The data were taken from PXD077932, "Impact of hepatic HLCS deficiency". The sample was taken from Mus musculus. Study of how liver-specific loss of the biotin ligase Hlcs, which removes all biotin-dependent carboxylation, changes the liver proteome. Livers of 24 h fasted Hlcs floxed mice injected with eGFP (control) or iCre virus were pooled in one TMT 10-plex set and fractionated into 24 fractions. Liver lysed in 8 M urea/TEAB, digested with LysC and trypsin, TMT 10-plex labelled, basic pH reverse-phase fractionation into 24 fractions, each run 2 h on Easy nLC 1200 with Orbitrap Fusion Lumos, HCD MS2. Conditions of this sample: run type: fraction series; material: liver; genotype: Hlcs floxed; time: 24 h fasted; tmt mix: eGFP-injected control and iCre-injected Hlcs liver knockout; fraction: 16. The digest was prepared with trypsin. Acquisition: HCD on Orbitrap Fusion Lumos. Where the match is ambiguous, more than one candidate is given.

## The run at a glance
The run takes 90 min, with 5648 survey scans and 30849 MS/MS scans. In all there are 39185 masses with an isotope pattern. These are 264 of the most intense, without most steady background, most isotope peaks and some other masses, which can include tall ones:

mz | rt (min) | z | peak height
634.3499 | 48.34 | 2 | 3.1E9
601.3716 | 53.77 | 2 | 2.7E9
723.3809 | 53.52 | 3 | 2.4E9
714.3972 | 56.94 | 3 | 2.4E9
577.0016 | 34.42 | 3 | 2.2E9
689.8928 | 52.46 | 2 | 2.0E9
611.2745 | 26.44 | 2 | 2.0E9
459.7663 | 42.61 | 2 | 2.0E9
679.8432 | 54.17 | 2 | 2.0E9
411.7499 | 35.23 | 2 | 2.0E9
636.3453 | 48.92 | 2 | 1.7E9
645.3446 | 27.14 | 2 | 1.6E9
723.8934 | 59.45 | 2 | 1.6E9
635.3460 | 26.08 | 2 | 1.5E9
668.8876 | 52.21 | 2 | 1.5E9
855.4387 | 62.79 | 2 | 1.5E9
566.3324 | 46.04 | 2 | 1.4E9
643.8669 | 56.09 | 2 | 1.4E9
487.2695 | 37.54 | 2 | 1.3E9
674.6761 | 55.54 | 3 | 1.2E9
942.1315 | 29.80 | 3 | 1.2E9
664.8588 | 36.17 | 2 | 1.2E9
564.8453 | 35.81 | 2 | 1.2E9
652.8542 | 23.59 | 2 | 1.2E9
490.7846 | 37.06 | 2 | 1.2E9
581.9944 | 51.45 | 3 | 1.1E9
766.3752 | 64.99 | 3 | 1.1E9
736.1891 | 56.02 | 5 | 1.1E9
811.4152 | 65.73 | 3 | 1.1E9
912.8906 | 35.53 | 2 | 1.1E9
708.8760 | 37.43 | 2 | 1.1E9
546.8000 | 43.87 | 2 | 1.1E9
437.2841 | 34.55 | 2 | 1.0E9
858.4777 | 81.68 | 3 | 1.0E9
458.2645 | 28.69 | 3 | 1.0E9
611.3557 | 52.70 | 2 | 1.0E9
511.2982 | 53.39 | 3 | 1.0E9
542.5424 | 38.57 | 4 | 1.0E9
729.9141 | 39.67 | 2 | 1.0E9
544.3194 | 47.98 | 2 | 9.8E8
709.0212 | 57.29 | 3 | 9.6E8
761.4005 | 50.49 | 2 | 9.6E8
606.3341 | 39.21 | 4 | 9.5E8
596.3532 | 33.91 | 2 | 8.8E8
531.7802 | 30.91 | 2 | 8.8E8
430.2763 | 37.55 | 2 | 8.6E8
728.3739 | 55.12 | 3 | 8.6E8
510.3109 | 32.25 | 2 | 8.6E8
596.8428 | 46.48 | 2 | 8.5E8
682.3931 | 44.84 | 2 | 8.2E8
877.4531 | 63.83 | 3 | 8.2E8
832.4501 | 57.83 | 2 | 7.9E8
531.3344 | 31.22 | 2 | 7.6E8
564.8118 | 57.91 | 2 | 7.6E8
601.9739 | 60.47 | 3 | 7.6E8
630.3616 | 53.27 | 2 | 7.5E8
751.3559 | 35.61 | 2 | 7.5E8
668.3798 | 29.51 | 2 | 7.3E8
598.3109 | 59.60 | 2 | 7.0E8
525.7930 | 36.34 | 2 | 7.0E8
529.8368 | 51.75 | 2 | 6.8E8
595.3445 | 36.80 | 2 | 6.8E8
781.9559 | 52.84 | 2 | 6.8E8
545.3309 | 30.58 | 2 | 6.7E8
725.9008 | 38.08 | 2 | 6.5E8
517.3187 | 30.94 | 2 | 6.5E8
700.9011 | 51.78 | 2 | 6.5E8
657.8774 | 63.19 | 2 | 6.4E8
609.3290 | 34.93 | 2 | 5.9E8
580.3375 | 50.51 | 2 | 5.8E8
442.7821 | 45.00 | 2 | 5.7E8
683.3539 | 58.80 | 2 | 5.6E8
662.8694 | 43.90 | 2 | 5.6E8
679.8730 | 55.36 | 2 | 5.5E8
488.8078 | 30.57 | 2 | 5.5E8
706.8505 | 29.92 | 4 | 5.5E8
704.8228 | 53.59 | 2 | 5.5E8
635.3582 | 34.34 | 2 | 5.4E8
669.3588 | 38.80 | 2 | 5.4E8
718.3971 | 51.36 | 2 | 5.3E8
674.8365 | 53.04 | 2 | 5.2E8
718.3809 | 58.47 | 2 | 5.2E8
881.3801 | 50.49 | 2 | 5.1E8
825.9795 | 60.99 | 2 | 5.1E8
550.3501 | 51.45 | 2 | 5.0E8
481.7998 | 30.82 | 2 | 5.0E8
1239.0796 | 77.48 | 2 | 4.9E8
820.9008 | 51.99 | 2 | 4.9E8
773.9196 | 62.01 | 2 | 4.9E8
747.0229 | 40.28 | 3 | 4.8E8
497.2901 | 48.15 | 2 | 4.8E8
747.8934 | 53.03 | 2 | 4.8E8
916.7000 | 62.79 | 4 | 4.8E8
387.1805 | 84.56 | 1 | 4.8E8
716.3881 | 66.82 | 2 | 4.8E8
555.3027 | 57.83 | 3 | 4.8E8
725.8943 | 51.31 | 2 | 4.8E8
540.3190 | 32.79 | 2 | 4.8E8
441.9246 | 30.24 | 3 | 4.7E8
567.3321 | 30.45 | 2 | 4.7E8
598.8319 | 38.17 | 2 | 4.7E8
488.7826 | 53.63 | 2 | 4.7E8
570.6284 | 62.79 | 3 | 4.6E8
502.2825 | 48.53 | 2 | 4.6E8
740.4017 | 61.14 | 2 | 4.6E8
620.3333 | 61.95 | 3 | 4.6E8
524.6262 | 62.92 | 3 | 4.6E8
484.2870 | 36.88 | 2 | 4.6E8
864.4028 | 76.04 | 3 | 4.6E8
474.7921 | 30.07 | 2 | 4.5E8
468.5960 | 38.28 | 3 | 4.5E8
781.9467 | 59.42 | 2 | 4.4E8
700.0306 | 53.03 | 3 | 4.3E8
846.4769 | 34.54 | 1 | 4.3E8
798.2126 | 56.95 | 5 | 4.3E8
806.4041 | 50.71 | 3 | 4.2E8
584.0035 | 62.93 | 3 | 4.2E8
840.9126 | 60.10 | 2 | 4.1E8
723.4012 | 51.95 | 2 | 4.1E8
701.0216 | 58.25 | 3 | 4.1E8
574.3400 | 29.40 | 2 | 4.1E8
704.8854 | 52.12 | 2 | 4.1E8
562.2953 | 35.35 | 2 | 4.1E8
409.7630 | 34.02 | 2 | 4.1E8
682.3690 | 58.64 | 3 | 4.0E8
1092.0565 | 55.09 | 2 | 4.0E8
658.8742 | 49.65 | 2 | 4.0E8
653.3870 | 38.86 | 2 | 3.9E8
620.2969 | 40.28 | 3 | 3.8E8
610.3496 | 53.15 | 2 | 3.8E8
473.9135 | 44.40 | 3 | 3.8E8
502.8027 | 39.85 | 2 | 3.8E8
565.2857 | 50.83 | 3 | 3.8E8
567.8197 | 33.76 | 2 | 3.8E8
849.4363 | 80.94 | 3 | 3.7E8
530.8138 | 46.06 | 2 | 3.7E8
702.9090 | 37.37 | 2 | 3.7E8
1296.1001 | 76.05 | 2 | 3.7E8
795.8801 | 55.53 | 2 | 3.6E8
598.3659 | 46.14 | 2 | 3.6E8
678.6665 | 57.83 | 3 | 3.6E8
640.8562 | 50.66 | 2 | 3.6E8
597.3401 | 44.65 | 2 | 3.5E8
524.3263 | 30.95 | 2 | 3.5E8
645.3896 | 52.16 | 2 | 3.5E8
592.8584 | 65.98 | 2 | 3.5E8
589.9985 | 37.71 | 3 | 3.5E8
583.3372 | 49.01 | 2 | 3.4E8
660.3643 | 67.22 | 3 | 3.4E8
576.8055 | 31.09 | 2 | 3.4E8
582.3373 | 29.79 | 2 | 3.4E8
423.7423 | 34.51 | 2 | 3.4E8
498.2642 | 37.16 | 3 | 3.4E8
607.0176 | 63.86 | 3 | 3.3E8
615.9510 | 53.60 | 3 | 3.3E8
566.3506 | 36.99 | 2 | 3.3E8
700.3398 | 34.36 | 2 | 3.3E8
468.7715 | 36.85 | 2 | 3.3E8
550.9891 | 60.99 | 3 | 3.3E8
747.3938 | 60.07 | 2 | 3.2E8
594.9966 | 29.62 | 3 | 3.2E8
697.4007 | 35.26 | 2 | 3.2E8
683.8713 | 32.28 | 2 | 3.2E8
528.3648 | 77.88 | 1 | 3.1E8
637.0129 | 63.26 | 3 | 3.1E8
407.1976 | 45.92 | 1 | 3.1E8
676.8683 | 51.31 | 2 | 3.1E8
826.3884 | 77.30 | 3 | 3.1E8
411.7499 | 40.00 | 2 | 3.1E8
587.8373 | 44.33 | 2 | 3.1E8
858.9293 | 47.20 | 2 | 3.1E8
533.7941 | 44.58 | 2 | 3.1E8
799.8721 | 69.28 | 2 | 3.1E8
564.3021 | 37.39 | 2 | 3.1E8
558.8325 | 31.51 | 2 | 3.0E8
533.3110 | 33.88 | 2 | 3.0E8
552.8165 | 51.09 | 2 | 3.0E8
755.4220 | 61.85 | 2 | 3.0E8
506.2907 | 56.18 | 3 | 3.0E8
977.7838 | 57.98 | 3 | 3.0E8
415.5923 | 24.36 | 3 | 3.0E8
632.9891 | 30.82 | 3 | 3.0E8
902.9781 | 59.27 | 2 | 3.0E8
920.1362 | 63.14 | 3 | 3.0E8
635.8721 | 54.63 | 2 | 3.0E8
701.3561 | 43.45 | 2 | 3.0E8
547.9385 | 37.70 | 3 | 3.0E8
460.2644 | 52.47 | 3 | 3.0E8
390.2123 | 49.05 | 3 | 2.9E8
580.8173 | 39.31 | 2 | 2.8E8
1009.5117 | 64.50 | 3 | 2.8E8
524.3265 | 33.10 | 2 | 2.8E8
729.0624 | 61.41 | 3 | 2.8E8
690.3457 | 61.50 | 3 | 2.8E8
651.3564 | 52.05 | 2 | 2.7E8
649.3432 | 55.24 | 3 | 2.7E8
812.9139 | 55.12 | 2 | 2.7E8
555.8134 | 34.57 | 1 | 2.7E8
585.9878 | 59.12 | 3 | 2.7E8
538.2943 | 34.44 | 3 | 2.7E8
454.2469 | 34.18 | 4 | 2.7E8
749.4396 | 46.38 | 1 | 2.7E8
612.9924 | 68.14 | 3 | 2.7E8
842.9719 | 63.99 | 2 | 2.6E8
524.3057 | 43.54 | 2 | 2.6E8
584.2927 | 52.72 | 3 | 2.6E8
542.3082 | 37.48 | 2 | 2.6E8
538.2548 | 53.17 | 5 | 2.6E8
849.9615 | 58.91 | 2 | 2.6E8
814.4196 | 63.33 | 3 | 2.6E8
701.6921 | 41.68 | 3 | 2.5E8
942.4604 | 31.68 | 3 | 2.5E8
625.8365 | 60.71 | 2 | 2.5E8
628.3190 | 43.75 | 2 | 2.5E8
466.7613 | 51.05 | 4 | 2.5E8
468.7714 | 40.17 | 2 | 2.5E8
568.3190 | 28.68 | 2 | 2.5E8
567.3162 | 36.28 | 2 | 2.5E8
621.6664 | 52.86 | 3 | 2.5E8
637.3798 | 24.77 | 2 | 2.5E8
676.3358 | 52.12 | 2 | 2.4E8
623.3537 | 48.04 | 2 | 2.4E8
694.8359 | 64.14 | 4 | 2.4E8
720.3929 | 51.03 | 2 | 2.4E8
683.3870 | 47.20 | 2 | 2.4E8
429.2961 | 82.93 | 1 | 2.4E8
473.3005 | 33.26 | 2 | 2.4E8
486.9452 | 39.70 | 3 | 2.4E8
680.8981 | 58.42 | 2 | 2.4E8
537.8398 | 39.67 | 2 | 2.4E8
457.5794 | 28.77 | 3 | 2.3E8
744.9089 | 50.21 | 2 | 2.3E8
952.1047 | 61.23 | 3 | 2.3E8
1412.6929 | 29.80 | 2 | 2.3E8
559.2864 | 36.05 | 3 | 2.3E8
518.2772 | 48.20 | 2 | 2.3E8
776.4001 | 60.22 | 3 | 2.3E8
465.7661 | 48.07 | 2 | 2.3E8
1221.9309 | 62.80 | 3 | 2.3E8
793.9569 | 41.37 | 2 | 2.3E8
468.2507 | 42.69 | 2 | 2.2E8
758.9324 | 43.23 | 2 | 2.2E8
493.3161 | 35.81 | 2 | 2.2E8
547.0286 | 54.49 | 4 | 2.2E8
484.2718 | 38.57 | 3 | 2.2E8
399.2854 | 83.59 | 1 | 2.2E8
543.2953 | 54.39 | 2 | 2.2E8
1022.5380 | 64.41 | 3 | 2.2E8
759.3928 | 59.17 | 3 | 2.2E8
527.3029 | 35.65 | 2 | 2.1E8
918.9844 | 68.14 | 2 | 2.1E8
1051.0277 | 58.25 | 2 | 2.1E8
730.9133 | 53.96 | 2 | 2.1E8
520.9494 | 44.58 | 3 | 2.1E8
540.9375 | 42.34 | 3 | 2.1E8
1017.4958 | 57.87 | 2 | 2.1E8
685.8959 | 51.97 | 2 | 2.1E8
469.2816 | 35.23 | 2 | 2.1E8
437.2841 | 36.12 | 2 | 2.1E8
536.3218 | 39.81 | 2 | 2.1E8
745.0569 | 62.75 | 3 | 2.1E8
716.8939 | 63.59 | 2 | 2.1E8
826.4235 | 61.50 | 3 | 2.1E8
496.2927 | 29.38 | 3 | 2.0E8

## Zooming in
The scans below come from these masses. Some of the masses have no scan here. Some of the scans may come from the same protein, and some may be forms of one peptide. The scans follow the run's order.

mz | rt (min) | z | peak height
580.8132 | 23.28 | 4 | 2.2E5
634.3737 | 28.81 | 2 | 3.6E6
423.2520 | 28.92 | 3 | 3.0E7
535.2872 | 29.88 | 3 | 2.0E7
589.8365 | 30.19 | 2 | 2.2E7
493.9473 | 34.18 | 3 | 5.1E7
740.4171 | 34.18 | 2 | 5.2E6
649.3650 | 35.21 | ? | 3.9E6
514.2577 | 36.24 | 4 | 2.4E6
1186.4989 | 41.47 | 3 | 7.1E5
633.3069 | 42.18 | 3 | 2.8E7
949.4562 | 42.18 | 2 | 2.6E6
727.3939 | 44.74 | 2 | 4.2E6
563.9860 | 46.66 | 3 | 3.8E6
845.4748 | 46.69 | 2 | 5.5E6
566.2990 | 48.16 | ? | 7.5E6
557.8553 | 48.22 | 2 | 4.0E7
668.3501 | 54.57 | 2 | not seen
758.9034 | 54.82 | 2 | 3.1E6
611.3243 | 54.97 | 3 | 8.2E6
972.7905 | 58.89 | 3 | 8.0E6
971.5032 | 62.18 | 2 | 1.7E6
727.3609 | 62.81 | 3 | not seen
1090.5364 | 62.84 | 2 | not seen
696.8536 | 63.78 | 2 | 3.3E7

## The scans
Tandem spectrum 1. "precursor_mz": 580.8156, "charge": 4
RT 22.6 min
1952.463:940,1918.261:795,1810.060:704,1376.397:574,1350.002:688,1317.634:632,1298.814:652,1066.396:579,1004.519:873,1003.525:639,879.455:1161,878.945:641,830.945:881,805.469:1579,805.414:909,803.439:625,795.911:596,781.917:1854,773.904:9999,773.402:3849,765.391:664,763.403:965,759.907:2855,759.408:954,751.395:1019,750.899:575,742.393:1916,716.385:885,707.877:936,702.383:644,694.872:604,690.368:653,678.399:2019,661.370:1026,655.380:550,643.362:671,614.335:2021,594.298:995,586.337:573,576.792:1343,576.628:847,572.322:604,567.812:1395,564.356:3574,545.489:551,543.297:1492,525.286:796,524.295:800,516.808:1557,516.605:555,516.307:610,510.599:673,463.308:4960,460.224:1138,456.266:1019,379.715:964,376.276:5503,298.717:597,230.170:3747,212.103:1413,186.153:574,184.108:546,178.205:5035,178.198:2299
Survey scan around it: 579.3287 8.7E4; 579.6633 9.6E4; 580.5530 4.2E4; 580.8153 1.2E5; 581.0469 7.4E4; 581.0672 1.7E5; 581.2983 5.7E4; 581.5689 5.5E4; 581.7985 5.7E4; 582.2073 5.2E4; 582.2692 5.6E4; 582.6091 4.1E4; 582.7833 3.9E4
Top hit: (tmt)-PESAQPHRPTTNPNTSK(tmt)
Conf.: firm, 99%
Ions assigned:
- 230.170: whole tag
- 376.276: y1
- 379.715: y5-NH3²⁺
- 456.266: b2
- 463.308: y2
- 525.286: b3-H2O
- 543.297: b3
- 564.356: y3
- 586.337: a4
- 614.335: b4
- 661.370: y4-NH3
- 678.399: y4
- 690.368: PHRPTT internal
- 716.385: b11²⁺
- 742.393: b5
- 773.402: b12²⁺
- 878.945: b14²⁺
- 879.455: b14²⁺ 13C

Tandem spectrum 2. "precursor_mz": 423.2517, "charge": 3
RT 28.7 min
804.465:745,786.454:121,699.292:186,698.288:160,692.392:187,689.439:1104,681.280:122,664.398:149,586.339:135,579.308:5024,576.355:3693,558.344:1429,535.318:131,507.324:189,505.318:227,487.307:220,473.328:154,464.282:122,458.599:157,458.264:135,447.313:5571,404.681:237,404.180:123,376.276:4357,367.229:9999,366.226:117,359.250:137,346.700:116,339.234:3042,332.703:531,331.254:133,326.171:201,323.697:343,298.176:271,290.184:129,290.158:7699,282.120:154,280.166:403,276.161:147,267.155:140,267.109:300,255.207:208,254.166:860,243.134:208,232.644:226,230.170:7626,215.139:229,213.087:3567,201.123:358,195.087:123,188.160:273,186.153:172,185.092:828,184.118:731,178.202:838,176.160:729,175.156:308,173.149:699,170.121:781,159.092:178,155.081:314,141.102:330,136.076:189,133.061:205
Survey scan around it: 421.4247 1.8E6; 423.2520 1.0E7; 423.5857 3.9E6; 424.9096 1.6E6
Top hit: (tmt)-HPDIEAK(tmt)
Conf.: firm, 99%
Ions assigned:
- 184.118: b1²⁺
- 185.092: PD-CO internal
- 213.087: PD internal
- 215.139: IE-CO internal
- 230.170: whole tag
- 232.644: b2²⁺
- 243.134: IE internal
- 280.166: y3-NH3²⁺
- 290.158: b3²⁺
- 326.171: PDI internal
- 339.234: a1
- 346.700: b4²⁺
- 359.250: y1-NH3
- 367.229: b1
- 376.276: y1
- 447.313: y2
- 464.282: b2
- 558.344: y3-H2O
- 576.355: y3
- 579.308: b3
- 664.398: a4
- 689.439: y4
- 692.392: b4
- 786.454: y5-H2O
- 804.465: y5

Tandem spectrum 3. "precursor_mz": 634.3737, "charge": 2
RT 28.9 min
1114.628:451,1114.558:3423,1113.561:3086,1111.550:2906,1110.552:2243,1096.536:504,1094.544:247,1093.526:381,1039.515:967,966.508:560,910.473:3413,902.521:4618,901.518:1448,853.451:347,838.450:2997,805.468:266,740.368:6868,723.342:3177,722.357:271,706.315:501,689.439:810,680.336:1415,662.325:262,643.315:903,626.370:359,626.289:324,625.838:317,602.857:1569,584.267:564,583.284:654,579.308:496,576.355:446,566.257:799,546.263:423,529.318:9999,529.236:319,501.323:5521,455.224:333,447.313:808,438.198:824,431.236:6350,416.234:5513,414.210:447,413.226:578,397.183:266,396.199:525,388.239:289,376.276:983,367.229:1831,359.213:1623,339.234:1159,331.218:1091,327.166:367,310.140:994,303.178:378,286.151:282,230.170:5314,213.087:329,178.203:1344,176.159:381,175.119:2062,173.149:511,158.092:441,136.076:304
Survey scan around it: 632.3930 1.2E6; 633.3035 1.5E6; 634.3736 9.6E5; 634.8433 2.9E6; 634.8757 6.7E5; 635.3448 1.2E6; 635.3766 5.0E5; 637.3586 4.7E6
The same neutral mass as scan 2, in a different charge state and at about the same time. Recurring here: scan 2's b1, b3, y1, y2, y3 and y4.
Top hit: (tmt)-HPDIEAK(tmt)
Conf.: good, 90%
Ions assigned:
- 230.170: whole tag
- 339.234: a1
- 367.229: b1
- 376.276: y1
- 447.313: y2
- 576.355: y3
- 579.308: b3
- 689.439: y4
- 901.518: y6
Apparently also in the isolation window: (tmt)-EGIPPDQQR, charge 2, m/z 634.84; its peaks: y1 175.119, y2 303.178, b2 416.234, y3 431.236, b3 529.318, y4 546.263, b4 626.370, y5 643.315, y6 740.368, b6 838.450, y7 853.451, y8 910.473, b7 966.508

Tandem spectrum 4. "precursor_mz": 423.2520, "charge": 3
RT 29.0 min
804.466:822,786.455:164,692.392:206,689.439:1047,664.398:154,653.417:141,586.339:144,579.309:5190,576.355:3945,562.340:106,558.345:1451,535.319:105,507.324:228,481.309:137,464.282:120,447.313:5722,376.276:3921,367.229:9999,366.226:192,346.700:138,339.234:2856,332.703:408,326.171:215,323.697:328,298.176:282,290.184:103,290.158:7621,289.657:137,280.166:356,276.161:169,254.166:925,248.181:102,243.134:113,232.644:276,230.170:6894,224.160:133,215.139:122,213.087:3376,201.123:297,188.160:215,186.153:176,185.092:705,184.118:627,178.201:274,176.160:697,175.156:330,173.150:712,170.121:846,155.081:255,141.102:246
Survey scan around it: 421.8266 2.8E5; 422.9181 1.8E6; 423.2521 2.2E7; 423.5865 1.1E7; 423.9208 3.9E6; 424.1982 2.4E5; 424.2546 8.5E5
Same precursor as scan 2 and at about the same time. Recurring here: that scan's b3²⁺, b4, b4²⁺, y1, y2, y3, y4 and y5.
Top hit: (tmt)-HPDIEAK(tmt)
Conf.: firm, 99%
Ions assigned:
- 184.118: b1²⁺
- 185.092: PD-CO internal
- 213.087: PD internal
- 215.139: IE-CO internal
- 224.160: y2²⁺
- 230.170: whole tag
- 232.644: b2²⁺
- 243.134: IE internal
- 280.166: y3-NH3²⁺
- 290.158: b3²⁺
- 326.171: PDI internal
- 339.234: a1
- 346.700: b4²⁺
- 367.229: b1
- 376.276: y1
- 447.313: y2
- 464.282: b2
- 558.345: y3-H2O
- 576.355: y3
- 579.309: b3
- 664.398: a4
- 689.439: y4
- 692.392: b4
- 786.455: y5-H2O
- 804.466: y5

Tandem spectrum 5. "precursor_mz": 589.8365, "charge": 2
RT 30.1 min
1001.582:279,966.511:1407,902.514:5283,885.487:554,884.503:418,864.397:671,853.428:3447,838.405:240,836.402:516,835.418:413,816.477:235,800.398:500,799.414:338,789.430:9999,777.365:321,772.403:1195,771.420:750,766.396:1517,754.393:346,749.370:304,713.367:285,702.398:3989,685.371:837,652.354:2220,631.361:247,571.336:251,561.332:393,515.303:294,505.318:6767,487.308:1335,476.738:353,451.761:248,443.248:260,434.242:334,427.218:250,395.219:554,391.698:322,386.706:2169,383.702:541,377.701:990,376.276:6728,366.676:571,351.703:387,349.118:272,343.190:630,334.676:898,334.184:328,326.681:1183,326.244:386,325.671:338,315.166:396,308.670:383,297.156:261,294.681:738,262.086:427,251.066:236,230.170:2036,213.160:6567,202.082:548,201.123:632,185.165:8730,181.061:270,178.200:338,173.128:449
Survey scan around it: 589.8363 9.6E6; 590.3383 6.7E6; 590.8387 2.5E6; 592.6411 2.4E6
Top hit: IVLSNM(ox)EK(tmt)
Conf.: firm, 99%
Ions assigned:
- 173.128: LS-CO internal
- 185.165: a2
- 201.123: LS internal
- 202.082: SN internal
- 213.160: b2
- 230.170: whole tag
- 262.086: NM(ox) internal
- 297.156: LSN-H2O internal
- 315.166: LSN internal
- 326.244: b3
- 349.118: SNM(ox) internal
- 351.703: y4-CH4SO²⁺
- 376.276: y1
- 383.702: y4²⁺
- 395.219: y5-CH4SO²⁺
- 427.218: y5²⁺
- 487.308: y2-H2O
- 505.318: y2
- 652.354: y3
- 702.398: y4-CH4SO
- 749.370: y4-NH3
- 766.396: y4
- 789.430: y5-CH4SO
- 835.418: y5-H2O
- 836.402: y5-NH3
- 853.428: y5
- 902.514: y6-CH4SO
- 966.511: y6
- 1001.582: y7-CH4SO

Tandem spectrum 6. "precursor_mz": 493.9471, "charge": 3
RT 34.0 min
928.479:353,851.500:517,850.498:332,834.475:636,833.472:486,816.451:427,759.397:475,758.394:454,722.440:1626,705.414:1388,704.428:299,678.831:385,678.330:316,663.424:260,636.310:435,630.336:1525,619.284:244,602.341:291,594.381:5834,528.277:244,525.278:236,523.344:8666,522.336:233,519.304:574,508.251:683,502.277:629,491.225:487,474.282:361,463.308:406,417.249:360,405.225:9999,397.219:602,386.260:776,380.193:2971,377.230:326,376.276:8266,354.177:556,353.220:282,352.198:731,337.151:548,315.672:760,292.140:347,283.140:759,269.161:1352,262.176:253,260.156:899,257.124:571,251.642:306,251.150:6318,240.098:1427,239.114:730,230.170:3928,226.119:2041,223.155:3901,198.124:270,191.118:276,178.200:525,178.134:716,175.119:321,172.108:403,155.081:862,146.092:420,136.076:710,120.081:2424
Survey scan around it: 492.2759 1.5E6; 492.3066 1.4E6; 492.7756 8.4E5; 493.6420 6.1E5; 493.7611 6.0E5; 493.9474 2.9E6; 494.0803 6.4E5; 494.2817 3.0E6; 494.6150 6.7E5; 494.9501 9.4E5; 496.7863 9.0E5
Top hit: HLPGPQQQAFK(tmt)
Conf.: firm, 99%
Ions assigned:
- 120.081: Imm-F
- 155.081: PG internal
- 198.124: PQ-CO internal
- 223.155: a2
- 226.119: PQ internal
- 230.170: whole tag
- 251.150: b2
- 251.642: b5²⁺
- 257.124: QQ internal
- 262.176: y2²⁺
- 283.140: GPQ internal
- 315.672: b6²⁺
- 354.177: PQQ internal
- 376.276: y1
- 377.230: a4
- 380.193: PGPQ internal
- 405.225: b4
- 474.282: a5
- 502.277: b5
- 508.251: PGPQQ internal
- 523.344: y2
- 594.381: y3
- 602.341: a6
- 630.336: b6
- 636.310: PGPQQQ internal
- 704.428: y4-H2O
- 705.414: y4-NH3
- 722.440: y4
- 758.394: b7
- 833.472: y5-NH3
- 850.498: y5

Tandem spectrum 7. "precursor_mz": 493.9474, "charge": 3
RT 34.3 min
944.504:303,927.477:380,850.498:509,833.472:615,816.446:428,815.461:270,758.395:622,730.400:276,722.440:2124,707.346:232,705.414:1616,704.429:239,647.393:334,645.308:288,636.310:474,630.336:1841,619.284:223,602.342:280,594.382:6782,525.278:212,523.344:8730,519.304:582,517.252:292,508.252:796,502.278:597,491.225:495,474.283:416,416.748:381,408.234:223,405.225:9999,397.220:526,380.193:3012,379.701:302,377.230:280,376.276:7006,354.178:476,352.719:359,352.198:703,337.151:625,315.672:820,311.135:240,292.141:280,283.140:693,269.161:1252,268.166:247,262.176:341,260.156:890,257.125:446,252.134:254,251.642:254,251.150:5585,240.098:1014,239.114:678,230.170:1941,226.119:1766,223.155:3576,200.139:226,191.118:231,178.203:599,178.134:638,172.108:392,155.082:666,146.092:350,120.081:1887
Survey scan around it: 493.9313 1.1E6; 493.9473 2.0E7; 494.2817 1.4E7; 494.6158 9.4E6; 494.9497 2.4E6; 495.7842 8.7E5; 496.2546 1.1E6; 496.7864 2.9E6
Same precursor as scan 6 and at about the same time. Shared peaks include scan 6's b6²⁺, b7, y1, y2, y2²⁺, y3, y4 and y5.
Top hit: HLPGPQQQAFK(tmt)
Conf.: firm, 99%
Ions assigned:
- 120.081: Imm-F
- 155.082: PG internal
- 223.155: a2
- 226.119: PQ internal
- 230.170: whole tag
- 251.150: b2
- 251.642: b5²⁺
- 252.134: PGP internal
- 257.125: QQ internal
- 262.176: y2²⁺
- 268.166: LPG internal
- 283.140: GPQ internal
- 315.672: b6²⁺
- 354.178: PQQ internal
- 376.276: y1
- 377.230: a4
- 379.701: b7²⁺
- 380.193: PGPQ internal
- 405.225: b4
- 474.283: a5
- 502.278: b5
- 508.252: PGPQQ internal
- 523.344: y2
- 594.382: y3
- 602.342: a6
- 630.336: b6
- 636.310: PGPQQQ internal
- 704.429: y4-H2O
- 705.414: y4-NH3
- 722.440: y4
- 730.400: a7
- 758.395: b7
- 833.472: y5-NH3
- 850.498: y5

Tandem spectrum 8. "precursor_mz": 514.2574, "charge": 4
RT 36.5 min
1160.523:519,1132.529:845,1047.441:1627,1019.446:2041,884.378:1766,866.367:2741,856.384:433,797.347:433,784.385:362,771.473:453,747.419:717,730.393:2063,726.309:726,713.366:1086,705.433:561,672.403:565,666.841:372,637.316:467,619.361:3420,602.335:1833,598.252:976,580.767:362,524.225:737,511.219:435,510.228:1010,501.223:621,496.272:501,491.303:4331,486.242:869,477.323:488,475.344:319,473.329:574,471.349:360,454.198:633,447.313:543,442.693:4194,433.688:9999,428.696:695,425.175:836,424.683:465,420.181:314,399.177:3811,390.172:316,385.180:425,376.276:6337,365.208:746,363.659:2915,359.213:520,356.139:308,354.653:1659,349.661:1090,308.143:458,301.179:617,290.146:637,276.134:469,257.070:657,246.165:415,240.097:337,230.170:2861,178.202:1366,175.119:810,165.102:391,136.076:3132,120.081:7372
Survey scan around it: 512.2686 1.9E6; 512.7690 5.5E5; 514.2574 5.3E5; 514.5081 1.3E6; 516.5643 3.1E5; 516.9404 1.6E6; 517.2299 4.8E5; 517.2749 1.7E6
Top hit: RC(cam)HGSQASYLFQQDK(tmt)
Conf.: firm, 99%
Ions assigned:
- 120.081: Imm-F
- 136.076: Imm-Y
- 230.170: whole tag
- 276.134: FQ internal
- 301.179: y3-H2O²⁺
- 354.653: b6-H2O²⁺
- 363.659: b6²⁺
- 365.208: y4-H2O²⁺
- 376.276: y1
- 390.172: b7-H2O²⁺
- 399.177: b7²⁺
- 433.688: b8-H2O²⁺
- 442.693: b8²⁺
- 454.198: b3
- 491.303: y2
- 511.219: b4
- 524.225: b9²⁺
- 580.767: b10²⁺
- 598.252: b5
- 602.335: y3-NH3
- 619.361: y3
- 726.309: b6
- 730.393: y4-NH3
- 747.419: y4
- 797.347: b7
- 856.384: a8
- 866.367: b8-H2O
- 884.378: b8
- 1019.446: a9
- 1047.441: b9
- 1132.529: a10
- 1160.523: b10

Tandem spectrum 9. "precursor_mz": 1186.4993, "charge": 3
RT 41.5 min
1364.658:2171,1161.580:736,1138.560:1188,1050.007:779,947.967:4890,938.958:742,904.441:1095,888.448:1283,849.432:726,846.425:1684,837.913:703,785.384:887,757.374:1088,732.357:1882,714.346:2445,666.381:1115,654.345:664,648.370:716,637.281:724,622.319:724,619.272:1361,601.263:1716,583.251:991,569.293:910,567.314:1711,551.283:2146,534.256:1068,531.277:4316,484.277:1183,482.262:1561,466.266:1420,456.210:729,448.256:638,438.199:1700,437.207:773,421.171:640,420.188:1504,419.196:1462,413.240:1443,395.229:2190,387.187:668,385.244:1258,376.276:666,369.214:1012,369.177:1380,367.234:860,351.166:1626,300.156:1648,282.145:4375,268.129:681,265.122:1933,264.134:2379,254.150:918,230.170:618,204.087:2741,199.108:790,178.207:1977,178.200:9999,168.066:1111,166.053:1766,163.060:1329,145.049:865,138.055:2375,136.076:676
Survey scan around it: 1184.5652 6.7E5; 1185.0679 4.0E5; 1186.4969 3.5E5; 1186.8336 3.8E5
Top hit: (tmt)-WDPEPN(HexNAc2Hex9)C(cam)TSK(tmt) selected as M+1
Conf.: good, 90%
Ions assigned:
- 138.055: oxonium HexNAc fragment
- 168.066: oxonium HexNAc-2H2O
- 204.087: oxonium HexNAc
- 230.170: whole tag
- 376.276: y1
- 531.277: b2
- 757.374: b4
- 846.425: Y0²⁺
- 947.967: Y1²⁺
- 1161.580: y8

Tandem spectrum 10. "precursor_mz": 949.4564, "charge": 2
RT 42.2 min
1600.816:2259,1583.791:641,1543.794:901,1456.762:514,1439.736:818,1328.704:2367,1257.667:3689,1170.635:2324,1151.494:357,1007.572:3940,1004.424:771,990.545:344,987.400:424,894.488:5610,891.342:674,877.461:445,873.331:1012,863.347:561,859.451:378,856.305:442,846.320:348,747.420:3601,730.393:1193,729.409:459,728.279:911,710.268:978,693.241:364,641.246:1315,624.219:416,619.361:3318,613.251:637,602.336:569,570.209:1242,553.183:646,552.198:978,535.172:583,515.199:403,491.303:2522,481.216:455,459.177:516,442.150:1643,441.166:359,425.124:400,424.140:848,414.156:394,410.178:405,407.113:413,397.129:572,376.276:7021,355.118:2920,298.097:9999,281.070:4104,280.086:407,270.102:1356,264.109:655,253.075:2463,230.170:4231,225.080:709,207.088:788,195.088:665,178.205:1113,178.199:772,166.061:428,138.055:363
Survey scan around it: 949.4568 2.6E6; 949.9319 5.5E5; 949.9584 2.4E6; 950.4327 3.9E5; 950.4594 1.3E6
Relative to scan 8, this peptide measures about 156.10 Da lighter. Shared peaks include that scan's y1, y2, y3 and y4. Shifted by that mass: scan 8's b3 to 298.097 (b2 here), b4 to 355.118 (b3 here), b5 to 442.150 (b4 here), b6 to 570.209 (b5 here), b7 to 641.246 (b6 here).
Top hit: C(cam)HGSQASYLFQQDK(tmt)
Conf.: firm, 99%
Ions assigned:
- 195.088: HG internal
- 230.170: whole tag
- 270.102: a2
- 280.086: b2-H2O
- 298.097: b2
- 355.118: b3
- 376.276: y1
- 410.178: HGSQ internal
- 414.156: a4
- 424.140: b4-H2O
- 442.150: b4
- 491.303: y2
- 552.198: b5-H2O
- 553.183: b5-NH3
- 570.209: b5
- 602.336: y3-NH3
- 613.251: a6
- 619.361: y3
- 624.219: b6-NH3
- 641.246: b6
- 710.268: b7-H2O
- 728.279: b7
- 729.409: y4-H2O
- 730.393: y4-NH3
- 747.420: y4
- 863.347: a8
- 873.331: b8-H2O
- 877.461: y5-NH3
- 891.342: b8
- 894.488: y5
- 987.400: b9-NH3
- 990.545: y6-NH3
- 1004.424: b9
- 1007.572: y6
- 1151.494: b10
- 1170.635: y7
- 1257.667: y8
- 1328.704: y9
- 1439.736: y10-NH3
- 1456.762: y10
- 1543.794: y11
- 1583.791: y12-NH3
- 1600.816: y12

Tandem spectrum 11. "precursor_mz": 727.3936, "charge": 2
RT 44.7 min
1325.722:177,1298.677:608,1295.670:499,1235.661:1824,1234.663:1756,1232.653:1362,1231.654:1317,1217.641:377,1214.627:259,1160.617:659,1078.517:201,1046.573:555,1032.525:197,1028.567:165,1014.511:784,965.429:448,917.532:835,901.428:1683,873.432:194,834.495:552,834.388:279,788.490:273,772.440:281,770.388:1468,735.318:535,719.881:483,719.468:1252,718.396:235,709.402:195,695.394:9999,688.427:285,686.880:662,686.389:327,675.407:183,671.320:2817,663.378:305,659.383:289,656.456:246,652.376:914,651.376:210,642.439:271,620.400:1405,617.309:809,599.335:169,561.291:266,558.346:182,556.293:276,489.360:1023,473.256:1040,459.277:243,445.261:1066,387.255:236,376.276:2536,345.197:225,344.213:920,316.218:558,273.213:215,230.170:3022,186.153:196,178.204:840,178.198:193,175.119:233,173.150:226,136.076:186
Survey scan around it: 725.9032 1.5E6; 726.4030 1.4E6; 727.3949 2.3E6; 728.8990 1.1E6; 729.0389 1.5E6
Top hit: (tmt)-NEM(ox)DVMIK(tmt)
Conf.: firm, 99%
Ions assigned:
- 230.170: whole tag
- 316.218: a1
- 344.213: b1
- 376.276: y1
- 445.261: a2
- 473.256: b2
- 489.360: y2
- 556.293: b3-CH4SO
- 620.400: y3
- 671.320: b4-CH4SO
- 695.394: prec-CH4SO²⁺
- 719.468: y4
- 735.318: b4
- 770.388: b5-CH4SO
- 834.388: b5
- 834.495: y5
- 901.428: b6-CH4SO
- 917.532: y6-CH4SO
- 965.429: b6
- 1014.511: b7-CH4SO
- 1046.573: y7-CH4SO
- 1078.517: b7

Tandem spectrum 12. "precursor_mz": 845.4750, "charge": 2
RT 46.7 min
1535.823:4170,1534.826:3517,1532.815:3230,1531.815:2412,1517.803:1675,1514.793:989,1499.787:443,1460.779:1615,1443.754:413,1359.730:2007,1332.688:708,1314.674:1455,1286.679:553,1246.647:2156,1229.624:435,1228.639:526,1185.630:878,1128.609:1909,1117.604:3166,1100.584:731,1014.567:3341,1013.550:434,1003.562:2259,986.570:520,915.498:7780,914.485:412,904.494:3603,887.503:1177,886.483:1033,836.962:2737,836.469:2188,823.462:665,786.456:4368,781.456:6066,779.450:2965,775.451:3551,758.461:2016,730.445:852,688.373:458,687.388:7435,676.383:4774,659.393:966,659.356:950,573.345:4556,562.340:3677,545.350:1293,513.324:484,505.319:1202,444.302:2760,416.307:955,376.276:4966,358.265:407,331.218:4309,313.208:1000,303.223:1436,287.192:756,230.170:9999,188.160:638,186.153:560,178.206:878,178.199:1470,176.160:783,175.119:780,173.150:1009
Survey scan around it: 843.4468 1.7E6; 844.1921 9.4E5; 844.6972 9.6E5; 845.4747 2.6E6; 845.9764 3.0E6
Top hit: (tmt)-TLENVEVNGEK(tmt)
Conf.: firm, 99%
Ions assigned:
- 230.170: whole tag
- 303.223: a1
- 331.218: b1
- 358.265: y1-H2O
- 376.276: y1
- 416.307: a2
- 444.302: b2
- 505.319: y2
- 545.350: a3
- 562.340: y3
- 573.345: b3
- 659.356: y4-NH3
- 659.393: a4
- 676.383: y4
- 687.388: b4
- 758.461: a5
- 775.451: y5
- 786.456: b5
- 836.469: prec-H2O²⁺
- 836.962: prec-NH3²⁺
- 886.483: y6-H2O
- 887.503: a6
- 904.494: y6
- 915.498: b6
- 986.570: a7
- 1003.562: y7
- 1014.567: b7
- 1100.584: y8-NH3
- 1117.604: y8
- 1128.609: b8
- 1185.630: b9
- 1228.639: y9-H2O
- 1229.624: y9-NH3
- 1246.647: y9
- 1286.679: a10
- 1314.674: b10
- 1359.730: y10

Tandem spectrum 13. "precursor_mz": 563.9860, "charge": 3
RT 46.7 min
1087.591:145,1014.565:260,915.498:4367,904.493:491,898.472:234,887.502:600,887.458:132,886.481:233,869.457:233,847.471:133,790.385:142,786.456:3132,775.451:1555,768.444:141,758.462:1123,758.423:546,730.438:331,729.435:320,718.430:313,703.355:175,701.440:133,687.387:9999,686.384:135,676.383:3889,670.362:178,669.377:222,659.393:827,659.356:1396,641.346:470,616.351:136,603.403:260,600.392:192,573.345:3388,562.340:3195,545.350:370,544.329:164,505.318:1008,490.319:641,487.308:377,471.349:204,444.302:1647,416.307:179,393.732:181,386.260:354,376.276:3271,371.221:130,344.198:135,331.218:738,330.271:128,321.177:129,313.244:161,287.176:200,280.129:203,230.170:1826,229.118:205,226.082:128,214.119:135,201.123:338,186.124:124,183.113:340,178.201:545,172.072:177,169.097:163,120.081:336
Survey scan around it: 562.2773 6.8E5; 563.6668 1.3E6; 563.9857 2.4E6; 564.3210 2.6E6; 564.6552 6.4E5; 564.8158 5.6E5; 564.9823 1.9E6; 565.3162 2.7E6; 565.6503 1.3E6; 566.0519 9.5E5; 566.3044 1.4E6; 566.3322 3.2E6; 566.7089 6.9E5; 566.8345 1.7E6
The same neutral mass as scan 12, in a different charge state and at about the same time. The peaks in common include scan 12's b6, b7, y1, y2, y3, y4, y5 and y6.
Top hit: (tmt)-TLENVEVNGEK(tmt)
Conf.: firm, 99%
Ions assigned:
- 172.072: NG internal
- 186.124: NV-CO internal
- 201.123: VE-CO internal
- 214.119: NV internal
- 229.118: VE internal
- 230.170: whole tag
- 331.218: b1
- 376.276: y1
- 416.307: a2
- 444.302: b2
- 487.308: y2-H2O
- 505.318: y2
- 544.329: y3-H2O
- 545.350: a3
- 562.340: y3
- 573.345: b3
- 659.356: y4-NH3
- 659.393: a4
- 669.377: b4-H2O
- 670.362: b4-NH3
- 676.383: y4
- 687.387: b4
- 758.423: y5-NH3
- 758.462: a5
- 768.444: b5-H2O
- 775.451: y5
- 786.456: b5
- 886.481: y6-H2O
- 887.502: a6
- 898.472: b6-NH3
- 904.493: y6
- 915.498: b6
- 1014.565: b7

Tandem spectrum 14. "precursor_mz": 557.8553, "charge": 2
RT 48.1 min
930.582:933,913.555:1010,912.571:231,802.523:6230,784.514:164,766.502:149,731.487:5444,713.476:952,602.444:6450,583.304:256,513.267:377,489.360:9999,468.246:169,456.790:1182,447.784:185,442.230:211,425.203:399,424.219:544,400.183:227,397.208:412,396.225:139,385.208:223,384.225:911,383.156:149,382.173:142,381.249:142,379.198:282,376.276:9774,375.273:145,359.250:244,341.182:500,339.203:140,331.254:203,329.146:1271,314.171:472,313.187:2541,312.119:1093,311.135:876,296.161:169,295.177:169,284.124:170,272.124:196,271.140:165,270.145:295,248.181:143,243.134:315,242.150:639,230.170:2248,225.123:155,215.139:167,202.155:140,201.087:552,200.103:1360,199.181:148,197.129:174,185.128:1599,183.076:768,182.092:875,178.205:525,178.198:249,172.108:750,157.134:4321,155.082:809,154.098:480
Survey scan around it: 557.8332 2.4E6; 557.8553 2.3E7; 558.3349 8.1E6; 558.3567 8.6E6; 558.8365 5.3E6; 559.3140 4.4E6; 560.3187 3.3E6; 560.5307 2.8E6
Top hit: AIQAELLK(tmt)
Conf.: firm, 99%
Ions assigned:
- 157.134: a2
- 172.108: QA-CO internal
- 183.076: AE-H2O internal
- 185.128: b2
- 200.103: QA internal
- 201.087: AE internal
- 215.139: EL-CO internal
- 225.123: EL-H2O internal
- 230.170: whole tag
- 242.150: IQ internal
- 243.134: EL internal
- 295.177: b3-H2O
- 296.161: b3-NH3
- 311.135: QAE-H2O internal
- 313.187: b3
- 314.171: AEL internal
- 329.146: QAE internal
- 359.250: y1-NH3
- 376.276: y1
- 384.225: b4
- 442.230: IQAE internal
- 456.790: y6-H2O²⁺
- 489.360: y2
- 513.267: b5
- 602.444: y3
- 713.476: y4-H2O
- 731.487: y4
- 784.514: y5-H2O
- 802.523: y5
- 912.571: y6-H2O
- 913.555: y6-NH3
- 930.582: y6

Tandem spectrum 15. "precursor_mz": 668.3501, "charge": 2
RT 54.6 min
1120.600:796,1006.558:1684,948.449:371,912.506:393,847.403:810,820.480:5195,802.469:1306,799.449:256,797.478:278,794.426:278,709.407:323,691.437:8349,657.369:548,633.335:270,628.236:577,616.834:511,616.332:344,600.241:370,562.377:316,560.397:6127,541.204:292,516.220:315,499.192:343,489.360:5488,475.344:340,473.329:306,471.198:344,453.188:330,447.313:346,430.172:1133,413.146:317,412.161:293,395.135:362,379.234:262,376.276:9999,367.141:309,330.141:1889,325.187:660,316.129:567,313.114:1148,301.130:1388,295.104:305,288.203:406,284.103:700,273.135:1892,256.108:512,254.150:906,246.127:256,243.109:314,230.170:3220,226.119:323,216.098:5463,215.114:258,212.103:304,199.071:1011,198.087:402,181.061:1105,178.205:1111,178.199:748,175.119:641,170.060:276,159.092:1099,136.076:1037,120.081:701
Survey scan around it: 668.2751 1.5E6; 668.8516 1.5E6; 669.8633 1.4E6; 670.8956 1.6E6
Top hit: SQNWEMAIK(tmt)
Conf.: firm, 99%
Ions assigned:
- 159.092: Imm-W
- 198.087: b2-H2O
- 199.071: b2-NH3
- 215.114: QN-CO internal
- 216.098: b2
- 230.170: whole tag
- 243.109: QN internal
- 273.135: NW-CO internal
- 301.130: NW internal
- 313.114: b3-NH3
- 316.129: WE internal
- 330.141: b3
- 376.276: y1
- 412.161: NWE-H2O internal
- 430.172: NWE internal
- 489.360: y2
- 499.192: b4-NH3
- 516.220: b4
- 560.397: y3
- 628.236: b5-NH3
- 691.437: y4
- 802.469: y5-H2O
- 820.480: y5
- 1006.558: y6
- 1120.600: y7

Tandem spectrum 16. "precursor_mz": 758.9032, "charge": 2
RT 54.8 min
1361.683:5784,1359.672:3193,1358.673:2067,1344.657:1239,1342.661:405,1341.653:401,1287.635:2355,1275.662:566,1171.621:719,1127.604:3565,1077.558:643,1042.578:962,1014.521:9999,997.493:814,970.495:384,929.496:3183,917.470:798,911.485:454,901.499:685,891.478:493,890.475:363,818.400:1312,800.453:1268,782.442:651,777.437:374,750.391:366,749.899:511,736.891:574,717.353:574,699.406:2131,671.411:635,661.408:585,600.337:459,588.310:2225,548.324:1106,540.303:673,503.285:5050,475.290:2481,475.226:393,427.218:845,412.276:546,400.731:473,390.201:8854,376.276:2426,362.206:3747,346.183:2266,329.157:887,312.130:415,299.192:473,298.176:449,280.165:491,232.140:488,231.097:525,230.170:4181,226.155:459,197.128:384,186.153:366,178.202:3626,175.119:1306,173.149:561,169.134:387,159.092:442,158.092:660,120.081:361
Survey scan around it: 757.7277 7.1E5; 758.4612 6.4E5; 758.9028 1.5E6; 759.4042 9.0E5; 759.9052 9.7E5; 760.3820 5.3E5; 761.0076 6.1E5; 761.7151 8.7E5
Top hit: (tmt)-C(cam)LPVTELENGR
Conf.: firm, 99%
Ions assigned:
- 158.092: y1-NH3
- 169.134: PV-CO internal
- 175.119: y1
- 197.128: PV internal
- 230.170: whole tag
- 231.097: TE internal
- 232.140: y2
- 280.165: PVT-H2O internal
- 298.176: PVT internal
- 329.157: y3-NH3
- 346.183: y3
- 362.206: a1
- 390.201: b1
- 427.218: PVTE internal
- 475.226: y4
- 475.290: a2
- 503.285: b2
- 540.303: PVTEL internal
- 588.310: y5
- 600.337: b3
- 671.411: a4
- 699.406: b4
- 717.353: y6
- 749.899: prec-H2O²⁺
- 750.391: prec-NH3²⁺
- 782.442: b5-H2O
- 800.453: b5
- 818.400: y7
- 901.499: a6
- 911.485: b6-H2O
- 917.470: y8
- 929.496: b6
- 997.493: y9-NH3
- 1014.521: y9
- 1042.578: b7
- 1127.604: y10
- 1171.621: b8

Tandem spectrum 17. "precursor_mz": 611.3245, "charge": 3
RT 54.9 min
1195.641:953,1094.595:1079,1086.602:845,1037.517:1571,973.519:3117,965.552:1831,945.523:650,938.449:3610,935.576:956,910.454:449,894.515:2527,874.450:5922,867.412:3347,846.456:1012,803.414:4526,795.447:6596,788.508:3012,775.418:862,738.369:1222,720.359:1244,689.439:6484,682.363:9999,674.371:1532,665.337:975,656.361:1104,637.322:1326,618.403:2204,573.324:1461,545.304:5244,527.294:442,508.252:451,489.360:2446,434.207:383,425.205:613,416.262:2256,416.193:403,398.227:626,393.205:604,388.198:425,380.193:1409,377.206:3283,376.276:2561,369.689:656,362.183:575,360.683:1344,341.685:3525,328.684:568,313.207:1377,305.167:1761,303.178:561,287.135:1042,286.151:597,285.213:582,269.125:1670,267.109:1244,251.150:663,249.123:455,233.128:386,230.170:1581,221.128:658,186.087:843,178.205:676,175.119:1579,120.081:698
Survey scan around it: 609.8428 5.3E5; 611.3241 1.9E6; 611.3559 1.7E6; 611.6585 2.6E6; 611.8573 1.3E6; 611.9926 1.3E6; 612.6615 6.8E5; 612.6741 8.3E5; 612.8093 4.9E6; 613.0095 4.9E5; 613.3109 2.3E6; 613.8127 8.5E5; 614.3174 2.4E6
Top hit: (tmt)-M(ox)PYTEAVIHEIQR
Conf.: firm, 99%
Ions assigned:
- 175.119: y1
- 230.170: whole tag
- 251.150: IH internal
- 267.109: HE internal
- 286.151: y2-NH3
- 303.178: y2
- 341.685: y5²⁺
- 362.183: IHE-H2O internal
- 377.206: b1
- 380.193: IHE internal
- 398.227: y6²⁺
- 416.262: y3
- 508.252: HEIQ internal
- 527.294: y4-H2O
- 545.304: y4
- 573.324: b3-CH4SO
- 637.322: b3
- 665.337: y5-NH3
- 674.371: b4-CH4SO
- 682.363: y5
- 720.359: b4-H2O
- 738.369: b4
- 795.447: y6
- 803.414: b5-CH4SO
- 867.412: b5
- 874.450: b6-CH4SO
- 894.515: y7
- 910.454: a6
- 938.449: b6
- 965.552: y8
- 973.519: b7-CH4SO
- 1037.517: b7
- 1086.602: b8-CH4SO
- 1094.595: y9
- 1195.641: y10

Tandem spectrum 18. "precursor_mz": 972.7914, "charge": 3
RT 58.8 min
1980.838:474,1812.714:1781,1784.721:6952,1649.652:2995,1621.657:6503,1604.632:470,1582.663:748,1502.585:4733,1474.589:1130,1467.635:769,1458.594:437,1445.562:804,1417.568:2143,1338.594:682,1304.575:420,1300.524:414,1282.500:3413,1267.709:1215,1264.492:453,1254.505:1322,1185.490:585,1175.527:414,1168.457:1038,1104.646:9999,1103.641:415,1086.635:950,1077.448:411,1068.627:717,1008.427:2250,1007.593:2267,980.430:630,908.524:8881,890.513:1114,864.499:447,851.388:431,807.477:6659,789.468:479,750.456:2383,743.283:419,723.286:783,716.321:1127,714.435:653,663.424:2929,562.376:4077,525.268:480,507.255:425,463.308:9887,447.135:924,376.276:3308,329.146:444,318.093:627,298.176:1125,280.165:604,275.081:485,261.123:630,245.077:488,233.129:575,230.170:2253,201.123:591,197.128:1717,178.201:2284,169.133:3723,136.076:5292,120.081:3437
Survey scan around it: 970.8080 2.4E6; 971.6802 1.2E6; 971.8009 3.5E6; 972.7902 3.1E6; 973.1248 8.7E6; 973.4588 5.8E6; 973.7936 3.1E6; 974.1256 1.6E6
Top hit: SDDEIRYEC(cam)NYGFYPVTGSTVSK(tmt)
Conf.: firm, 99%
Ions assigned:
- 120.081: Imm-F
- 136.076: Imm-Y
- 169.133: PV-CO internal
- 197.128: PV internal
- 201.123: VT internal
- 230.170: whole tag
- 233.129: YP-CO internal
- 245.077: DE internal
- 261.123: YP internal
- 275.081: C(cam)N internal
- 280.165: PVT-H2O internal
- 298.176: PVT internal
- 318.093: b3
- 376.276: y1
- 447.135: b4
- 463.308: y2
- 562.376: y3
- 663.424: y4
- 716.321: b6
- 723.286: b11²⁺
- 743.283: b12-NH3²⁺
- 750.456: y5
- 789.468: y6-H2O
- 807.477: y6
- 890.513: y7-H2O
- 908.524: y7
- 980.430: a8
- 1007.593: y8
- 1008.427: b8
- 1086.635: y9-H2O
- 1104.646: y9
- 1168.457: b9
- 1254.505: a10
- 1264.492: b10-H2O
- 1267.709: y10
- 1282.500: b10
- 1417.568: a11
- 1445.562: b11
- 1474.589: a12
- 1502.585: b12
- 1621.657: a13
- 1649.652: b13
- 1784.721: a14
- 1812.714: b14

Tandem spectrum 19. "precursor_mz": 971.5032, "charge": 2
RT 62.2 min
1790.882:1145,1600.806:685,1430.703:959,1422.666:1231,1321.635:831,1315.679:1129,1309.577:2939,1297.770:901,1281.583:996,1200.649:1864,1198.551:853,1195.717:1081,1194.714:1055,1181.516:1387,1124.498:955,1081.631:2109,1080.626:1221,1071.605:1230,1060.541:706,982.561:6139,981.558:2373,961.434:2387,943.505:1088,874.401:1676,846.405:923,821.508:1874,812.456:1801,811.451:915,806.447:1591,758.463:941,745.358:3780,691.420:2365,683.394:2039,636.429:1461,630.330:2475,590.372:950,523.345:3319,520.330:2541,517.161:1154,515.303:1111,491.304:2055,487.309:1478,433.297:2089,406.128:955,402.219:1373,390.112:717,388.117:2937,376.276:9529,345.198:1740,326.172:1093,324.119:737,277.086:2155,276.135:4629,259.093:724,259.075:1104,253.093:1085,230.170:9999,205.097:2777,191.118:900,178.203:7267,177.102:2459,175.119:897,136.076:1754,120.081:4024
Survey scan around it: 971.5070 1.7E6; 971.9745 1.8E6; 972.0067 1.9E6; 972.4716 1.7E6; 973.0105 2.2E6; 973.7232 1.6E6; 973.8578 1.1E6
Top hit: EEM(ox)ELTLVGLQYSGK(tmt)
Conf.: firm, 99%
Ions assigned:
- 136.076: Imm-Y
- 230.170: whole tag
- 259.093: b2
- 376.276: y1
- 388.117: b3-H2O
- 406.128: b3
- 433.297: y2
- 517.161: b4-H2O
- 520.330: y3
- 683.394: y4
- 811.451: y5
- 981.558: y7
- 1080.626: y8

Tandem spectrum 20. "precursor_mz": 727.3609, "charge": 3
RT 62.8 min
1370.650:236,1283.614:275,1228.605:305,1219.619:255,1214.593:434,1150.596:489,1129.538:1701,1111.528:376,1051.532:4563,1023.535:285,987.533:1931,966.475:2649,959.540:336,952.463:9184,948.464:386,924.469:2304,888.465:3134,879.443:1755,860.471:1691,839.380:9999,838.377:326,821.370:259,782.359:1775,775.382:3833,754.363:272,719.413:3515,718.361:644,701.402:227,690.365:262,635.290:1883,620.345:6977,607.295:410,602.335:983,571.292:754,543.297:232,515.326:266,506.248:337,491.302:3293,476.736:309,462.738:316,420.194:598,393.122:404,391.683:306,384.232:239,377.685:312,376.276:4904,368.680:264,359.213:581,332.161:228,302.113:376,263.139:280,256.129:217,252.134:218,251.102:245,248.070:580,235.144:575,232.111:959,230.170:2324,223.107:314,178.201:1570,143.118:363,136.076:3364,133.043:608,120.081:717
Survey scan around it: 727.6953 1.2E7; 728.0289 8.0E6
Top hit: (tmt)-EM(ox)EFGIVYSC(cam)VEDK(tmt)
Conf.: firm, 99%
Ions assigned:
- 120.081: Imm-F
- 133.043: Imm-C(cam)
- 136.076: Imm-Y
- 223.107: YS-CO internal
- 230.170: whole tag
- 235.144: VY-CO internal
- 248.070: SC(cam) internal
- 251.102: YS internal
- 263.139: VY internal
- 359.213: b1
- 376.276: y1
- 491.302: y2
- 506.248: b2
- 571.292: b3-CH4SO
- 602.335: y3-H2O
- 607.295: a3
- 620.345: y3
- 635.290: b3
- 701.402: y4-H2O
- 718.361: b4-CH4SO
- 719.413: y4
- 754.363: a4
- 775.382: b5-CH4SO
- 782.359: b4
- 821.370: b5-H2O
- 839.380: b5
- 879.443: y5
- 888.465: b6-CH4SO
- 924.469: a6
- 948.464: y6-H2O
- 952.463: b6
- 966.475: y6
- 987.533: b7-CH4SO
- 1023.535: a7
- 1051.532: b7
- 1111.528: y7-H2O
- 1129.538: y7
- 1150.596: b8-CH4SO
- 1214.593: b8
- 1228.605: y8
- 1283.614: b9-H2O

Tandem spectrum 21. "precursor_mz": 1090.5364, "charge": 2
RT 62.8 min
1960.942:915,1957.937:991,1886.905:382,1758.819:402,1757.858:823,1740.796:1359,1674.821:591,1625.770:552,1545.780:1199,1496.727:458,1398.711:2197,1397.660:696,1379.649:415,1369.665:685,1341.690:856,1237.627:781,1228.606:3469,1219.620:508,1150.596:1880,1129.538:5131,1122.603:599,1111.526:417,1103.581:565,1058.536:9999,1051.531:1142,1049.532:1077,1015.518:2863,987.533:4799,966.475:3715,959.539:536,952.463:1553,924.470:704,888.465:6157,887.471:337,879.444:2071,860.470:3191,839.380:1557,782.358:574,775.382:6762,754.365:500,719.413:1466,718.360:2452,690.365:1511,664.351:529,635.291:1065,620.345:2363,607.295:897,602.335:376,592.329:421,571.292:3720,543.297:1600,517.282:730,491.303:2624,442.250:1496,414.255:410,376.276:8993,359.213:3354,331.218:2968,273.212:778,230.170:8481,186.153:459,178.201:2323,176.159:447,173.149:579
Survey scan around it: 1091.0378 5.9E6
Same neutral mass as scan 20, at another charge and at about the same time. Recurring here: scan 20's y1, y2, y3, y4, y5, y6, y7 and y8.
Top hit: (tmt)-EM(ox)EFGIVYSC(cam)VEDK(tmt)
Conf.: firm, 99%
Ions assigned:
- 230.170: whole tag
- 331.218: a1
- 359.213: b1
- 376.276: y1
- 442.250: b2-CH4SO
- 491.303: y2
- 571.292: b3-CH4SO
- 602.335: y3-H2O
- 607.295: a3
- 620.345: y3
- 635.291: b3
- 718.360: b4-CH4SO
- 719.413: y4
- 754.365: a4
- 775.382: b5-CH4SO
- 782.358: b4
- 839.380: b5
- 879.444: y5
- 888.465: b6-CH4SO
- 924.470: a6
- 952.463: b6
- 966.475: y6
- 987.533: b7-CH4SO
- 1051.531: b7
- 1058.536: prec-CH4SO²⁺
- 1111.526: y7-H2O
- 1129.538: y7
- 1150.596: b8-CH4SO
- 1228.606: y8
- 1237.627: b9-CH4SO
- 1341.690: y9
- 1397.660: b10-CH4SO
- 1398.711: y10
- 1496.727: b11-CH4SO
- 1545.780: y11
- 1625.770: b12-CH4SO
- 1674.821: y12
- 1740.796: b13-CH4SO
- 1757.858: y13-CH4SO

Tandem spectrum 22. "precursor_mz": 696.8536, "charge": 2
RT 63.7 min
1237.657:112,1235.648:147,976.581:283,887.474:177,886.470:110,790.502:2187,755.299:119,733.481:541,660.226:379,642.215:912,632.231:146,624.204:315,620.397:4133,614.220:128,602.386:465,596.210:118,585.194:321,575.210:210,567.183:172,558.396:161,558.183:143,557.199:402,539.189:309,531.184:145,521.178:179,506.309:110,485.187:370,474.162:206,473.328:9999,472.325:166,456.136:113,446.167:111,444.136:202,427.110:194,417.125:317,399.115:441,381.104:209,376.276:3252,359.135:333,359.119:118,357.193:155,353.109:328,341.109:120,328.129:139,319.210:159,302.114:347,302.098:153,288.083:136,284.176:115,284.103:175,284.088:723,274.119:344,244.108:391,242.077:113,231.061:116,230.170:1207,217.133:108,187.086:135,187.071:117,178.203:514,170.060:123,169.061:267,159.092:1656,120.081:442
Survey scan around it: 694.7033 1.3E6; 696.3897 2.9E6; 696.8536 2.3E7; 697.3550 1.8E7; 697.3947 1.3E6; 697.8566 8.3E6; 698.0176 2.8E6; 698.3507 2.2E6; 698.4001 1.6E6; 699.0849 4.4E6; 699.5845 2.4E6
Top hit: EGDDWGIFPK(tmt)
Conf.: firm, 99%
Ions assigned:
- 120.081: Imm-F
- 159.092: Imm-W
- 169.061: b2-H2O
- 187.071: b2
- 230.170: whole tag
- 231.061: DD internal
- 244.108: WG internal
- 274.119: DW-CO internal
- 284.088: b3-H2O
- 288.083: GDD internal
- 302.098: b3
- 302.114: DW internal
- 357.193: WGI internal
- 359.135: DWG internal
- 376.276: y1
- 399.115: b4-H2O
- 417.125: b4
- 473.328: y2
- 474.162: GDDW internal
- 585.194: b5-H2O
- 602.386: y3-H2O
- 620.397: y3
- 632.231: a6
- 642.215: b6-H2O
- 660.226: b6
- 733.481: y4
- 755.299: b7-H2O
- 790.502: y5
- 976.581: y6

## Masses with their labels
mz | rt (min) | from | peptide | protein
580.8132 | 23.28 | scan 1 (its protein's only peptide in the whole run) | (tmt)-PESAQPHRPTTNPNTSK(tmt) | Csrp2 (rests on one peptide)
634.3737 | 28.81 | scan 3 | (tmt)-HPDIEAK(tmt) | Cyp2a5
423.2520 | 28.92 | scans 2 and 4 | (tmt)-HPDIEAK(tmt) | Cyp2a5
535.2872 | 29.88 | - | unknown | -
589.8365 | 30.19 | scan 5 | IVLSNM(ox)EK(tmt) | Impa1
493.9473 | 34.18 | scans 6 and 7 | HLPGPQQQAFK(tmt) | Cyp2a5 (or a close relative)
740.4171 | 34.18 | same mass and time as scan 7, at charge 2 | HLPGPQQQAFK(tmt) | Cyp2a5 (or a close relative)
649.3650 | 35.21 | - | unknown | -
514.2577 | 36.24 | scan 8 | RC(cam)HGSQASYLFQQDK(tmt) | Csad
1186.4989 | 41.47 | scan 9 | (tmt)-WDPEPN(HexNAc2Hex9)C(cam)TSK(tmt) selected as M+1 | Cfh
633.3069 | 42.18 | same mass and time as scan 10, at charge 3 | C(cam)HGSQASYLFQQDK(tmt) | Csad
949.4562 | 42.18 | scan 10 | C(cam)HGSQASYLFQQDK(tmt) | Csad
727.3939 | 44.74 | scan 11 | (tmt)-NEM(ox)DVMIK(tmt) | Impa1
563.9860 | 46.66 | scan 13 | (tmt)-TLENVEVNGEK(tmt) | Ppid
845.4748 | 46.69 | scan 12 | (tmt)-TLENVEVNGEK(tmt) | Ppid
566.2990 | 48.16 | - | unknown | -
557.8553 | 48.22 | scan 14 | AIQAELLK(tmt) | Ppid
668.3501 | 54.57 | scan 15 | SQNWEMAIK(tmt) | Ppid
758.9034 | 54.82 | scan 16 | (tmt)-C(cam)LPVTELENGR | Cfh
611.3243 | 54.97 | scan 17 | (tmt)-M(ox)PYTEAVIHEIQR | Cyp2a5 (or a close relative)
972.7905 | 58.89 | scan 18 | SDDEIRYEC(cam)NYGFYPVTGSTVSK(tmt) | Cfh
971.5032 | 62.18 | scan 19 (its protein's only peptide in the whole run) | EEM(ox)ELTLVGLQYSGK(tmt) | Arl8b (or a close relative) (rests on one peptide)
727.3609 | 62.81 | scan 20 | (tmt)-EM(ox)EFGIVYSC(cam)VEDK(tmt) | Impa1
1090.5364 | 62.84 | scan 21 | (tmt)-EM(ox)EFGIVYSC(cam)VEDK(tmt) | Impa1
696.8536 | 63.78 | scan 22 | EGDDWGIFPK(tmt) | Ppid

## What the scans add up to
- Scans 2, 3, 4, 6, 7 and 17: 3 peptides of Cytochrome P450 2A5 (Cyp2a5, P20852). These scans cover residues 229-239, 320-326 and 349-361 of its 494 residues. 2 of the peptides could also come from a close relative.
- Scans 5, 11, 20 and 21: 3 peptides of Inositol monophosphatase 1 (Impa1, O55023). These scans cover residues 29-36, 116-129 and 174-181 of its 277 residues.
- Scans 8 and 10: 2 peptides of Cysteine sulfinic acid decarboxylase (Csad, Q9DBE0). These scans cover residues 327-341 of its 493 residues.
- Scans 9, 16 and 18: 3 peptides of Complement factor H (Cfh, P06909). These scans cover residues 146-156, 286-308 and 796-805 of its 1234 residues.
- Scans 12, 13, 14, 15 and 22: 4 peptides of Peptidyl-prolyl cis-trans isomerase D (Ppid, Q9CR16). These scans cover residues 161-171, 186-195, 236-244 and 342-349 of its 370 residues.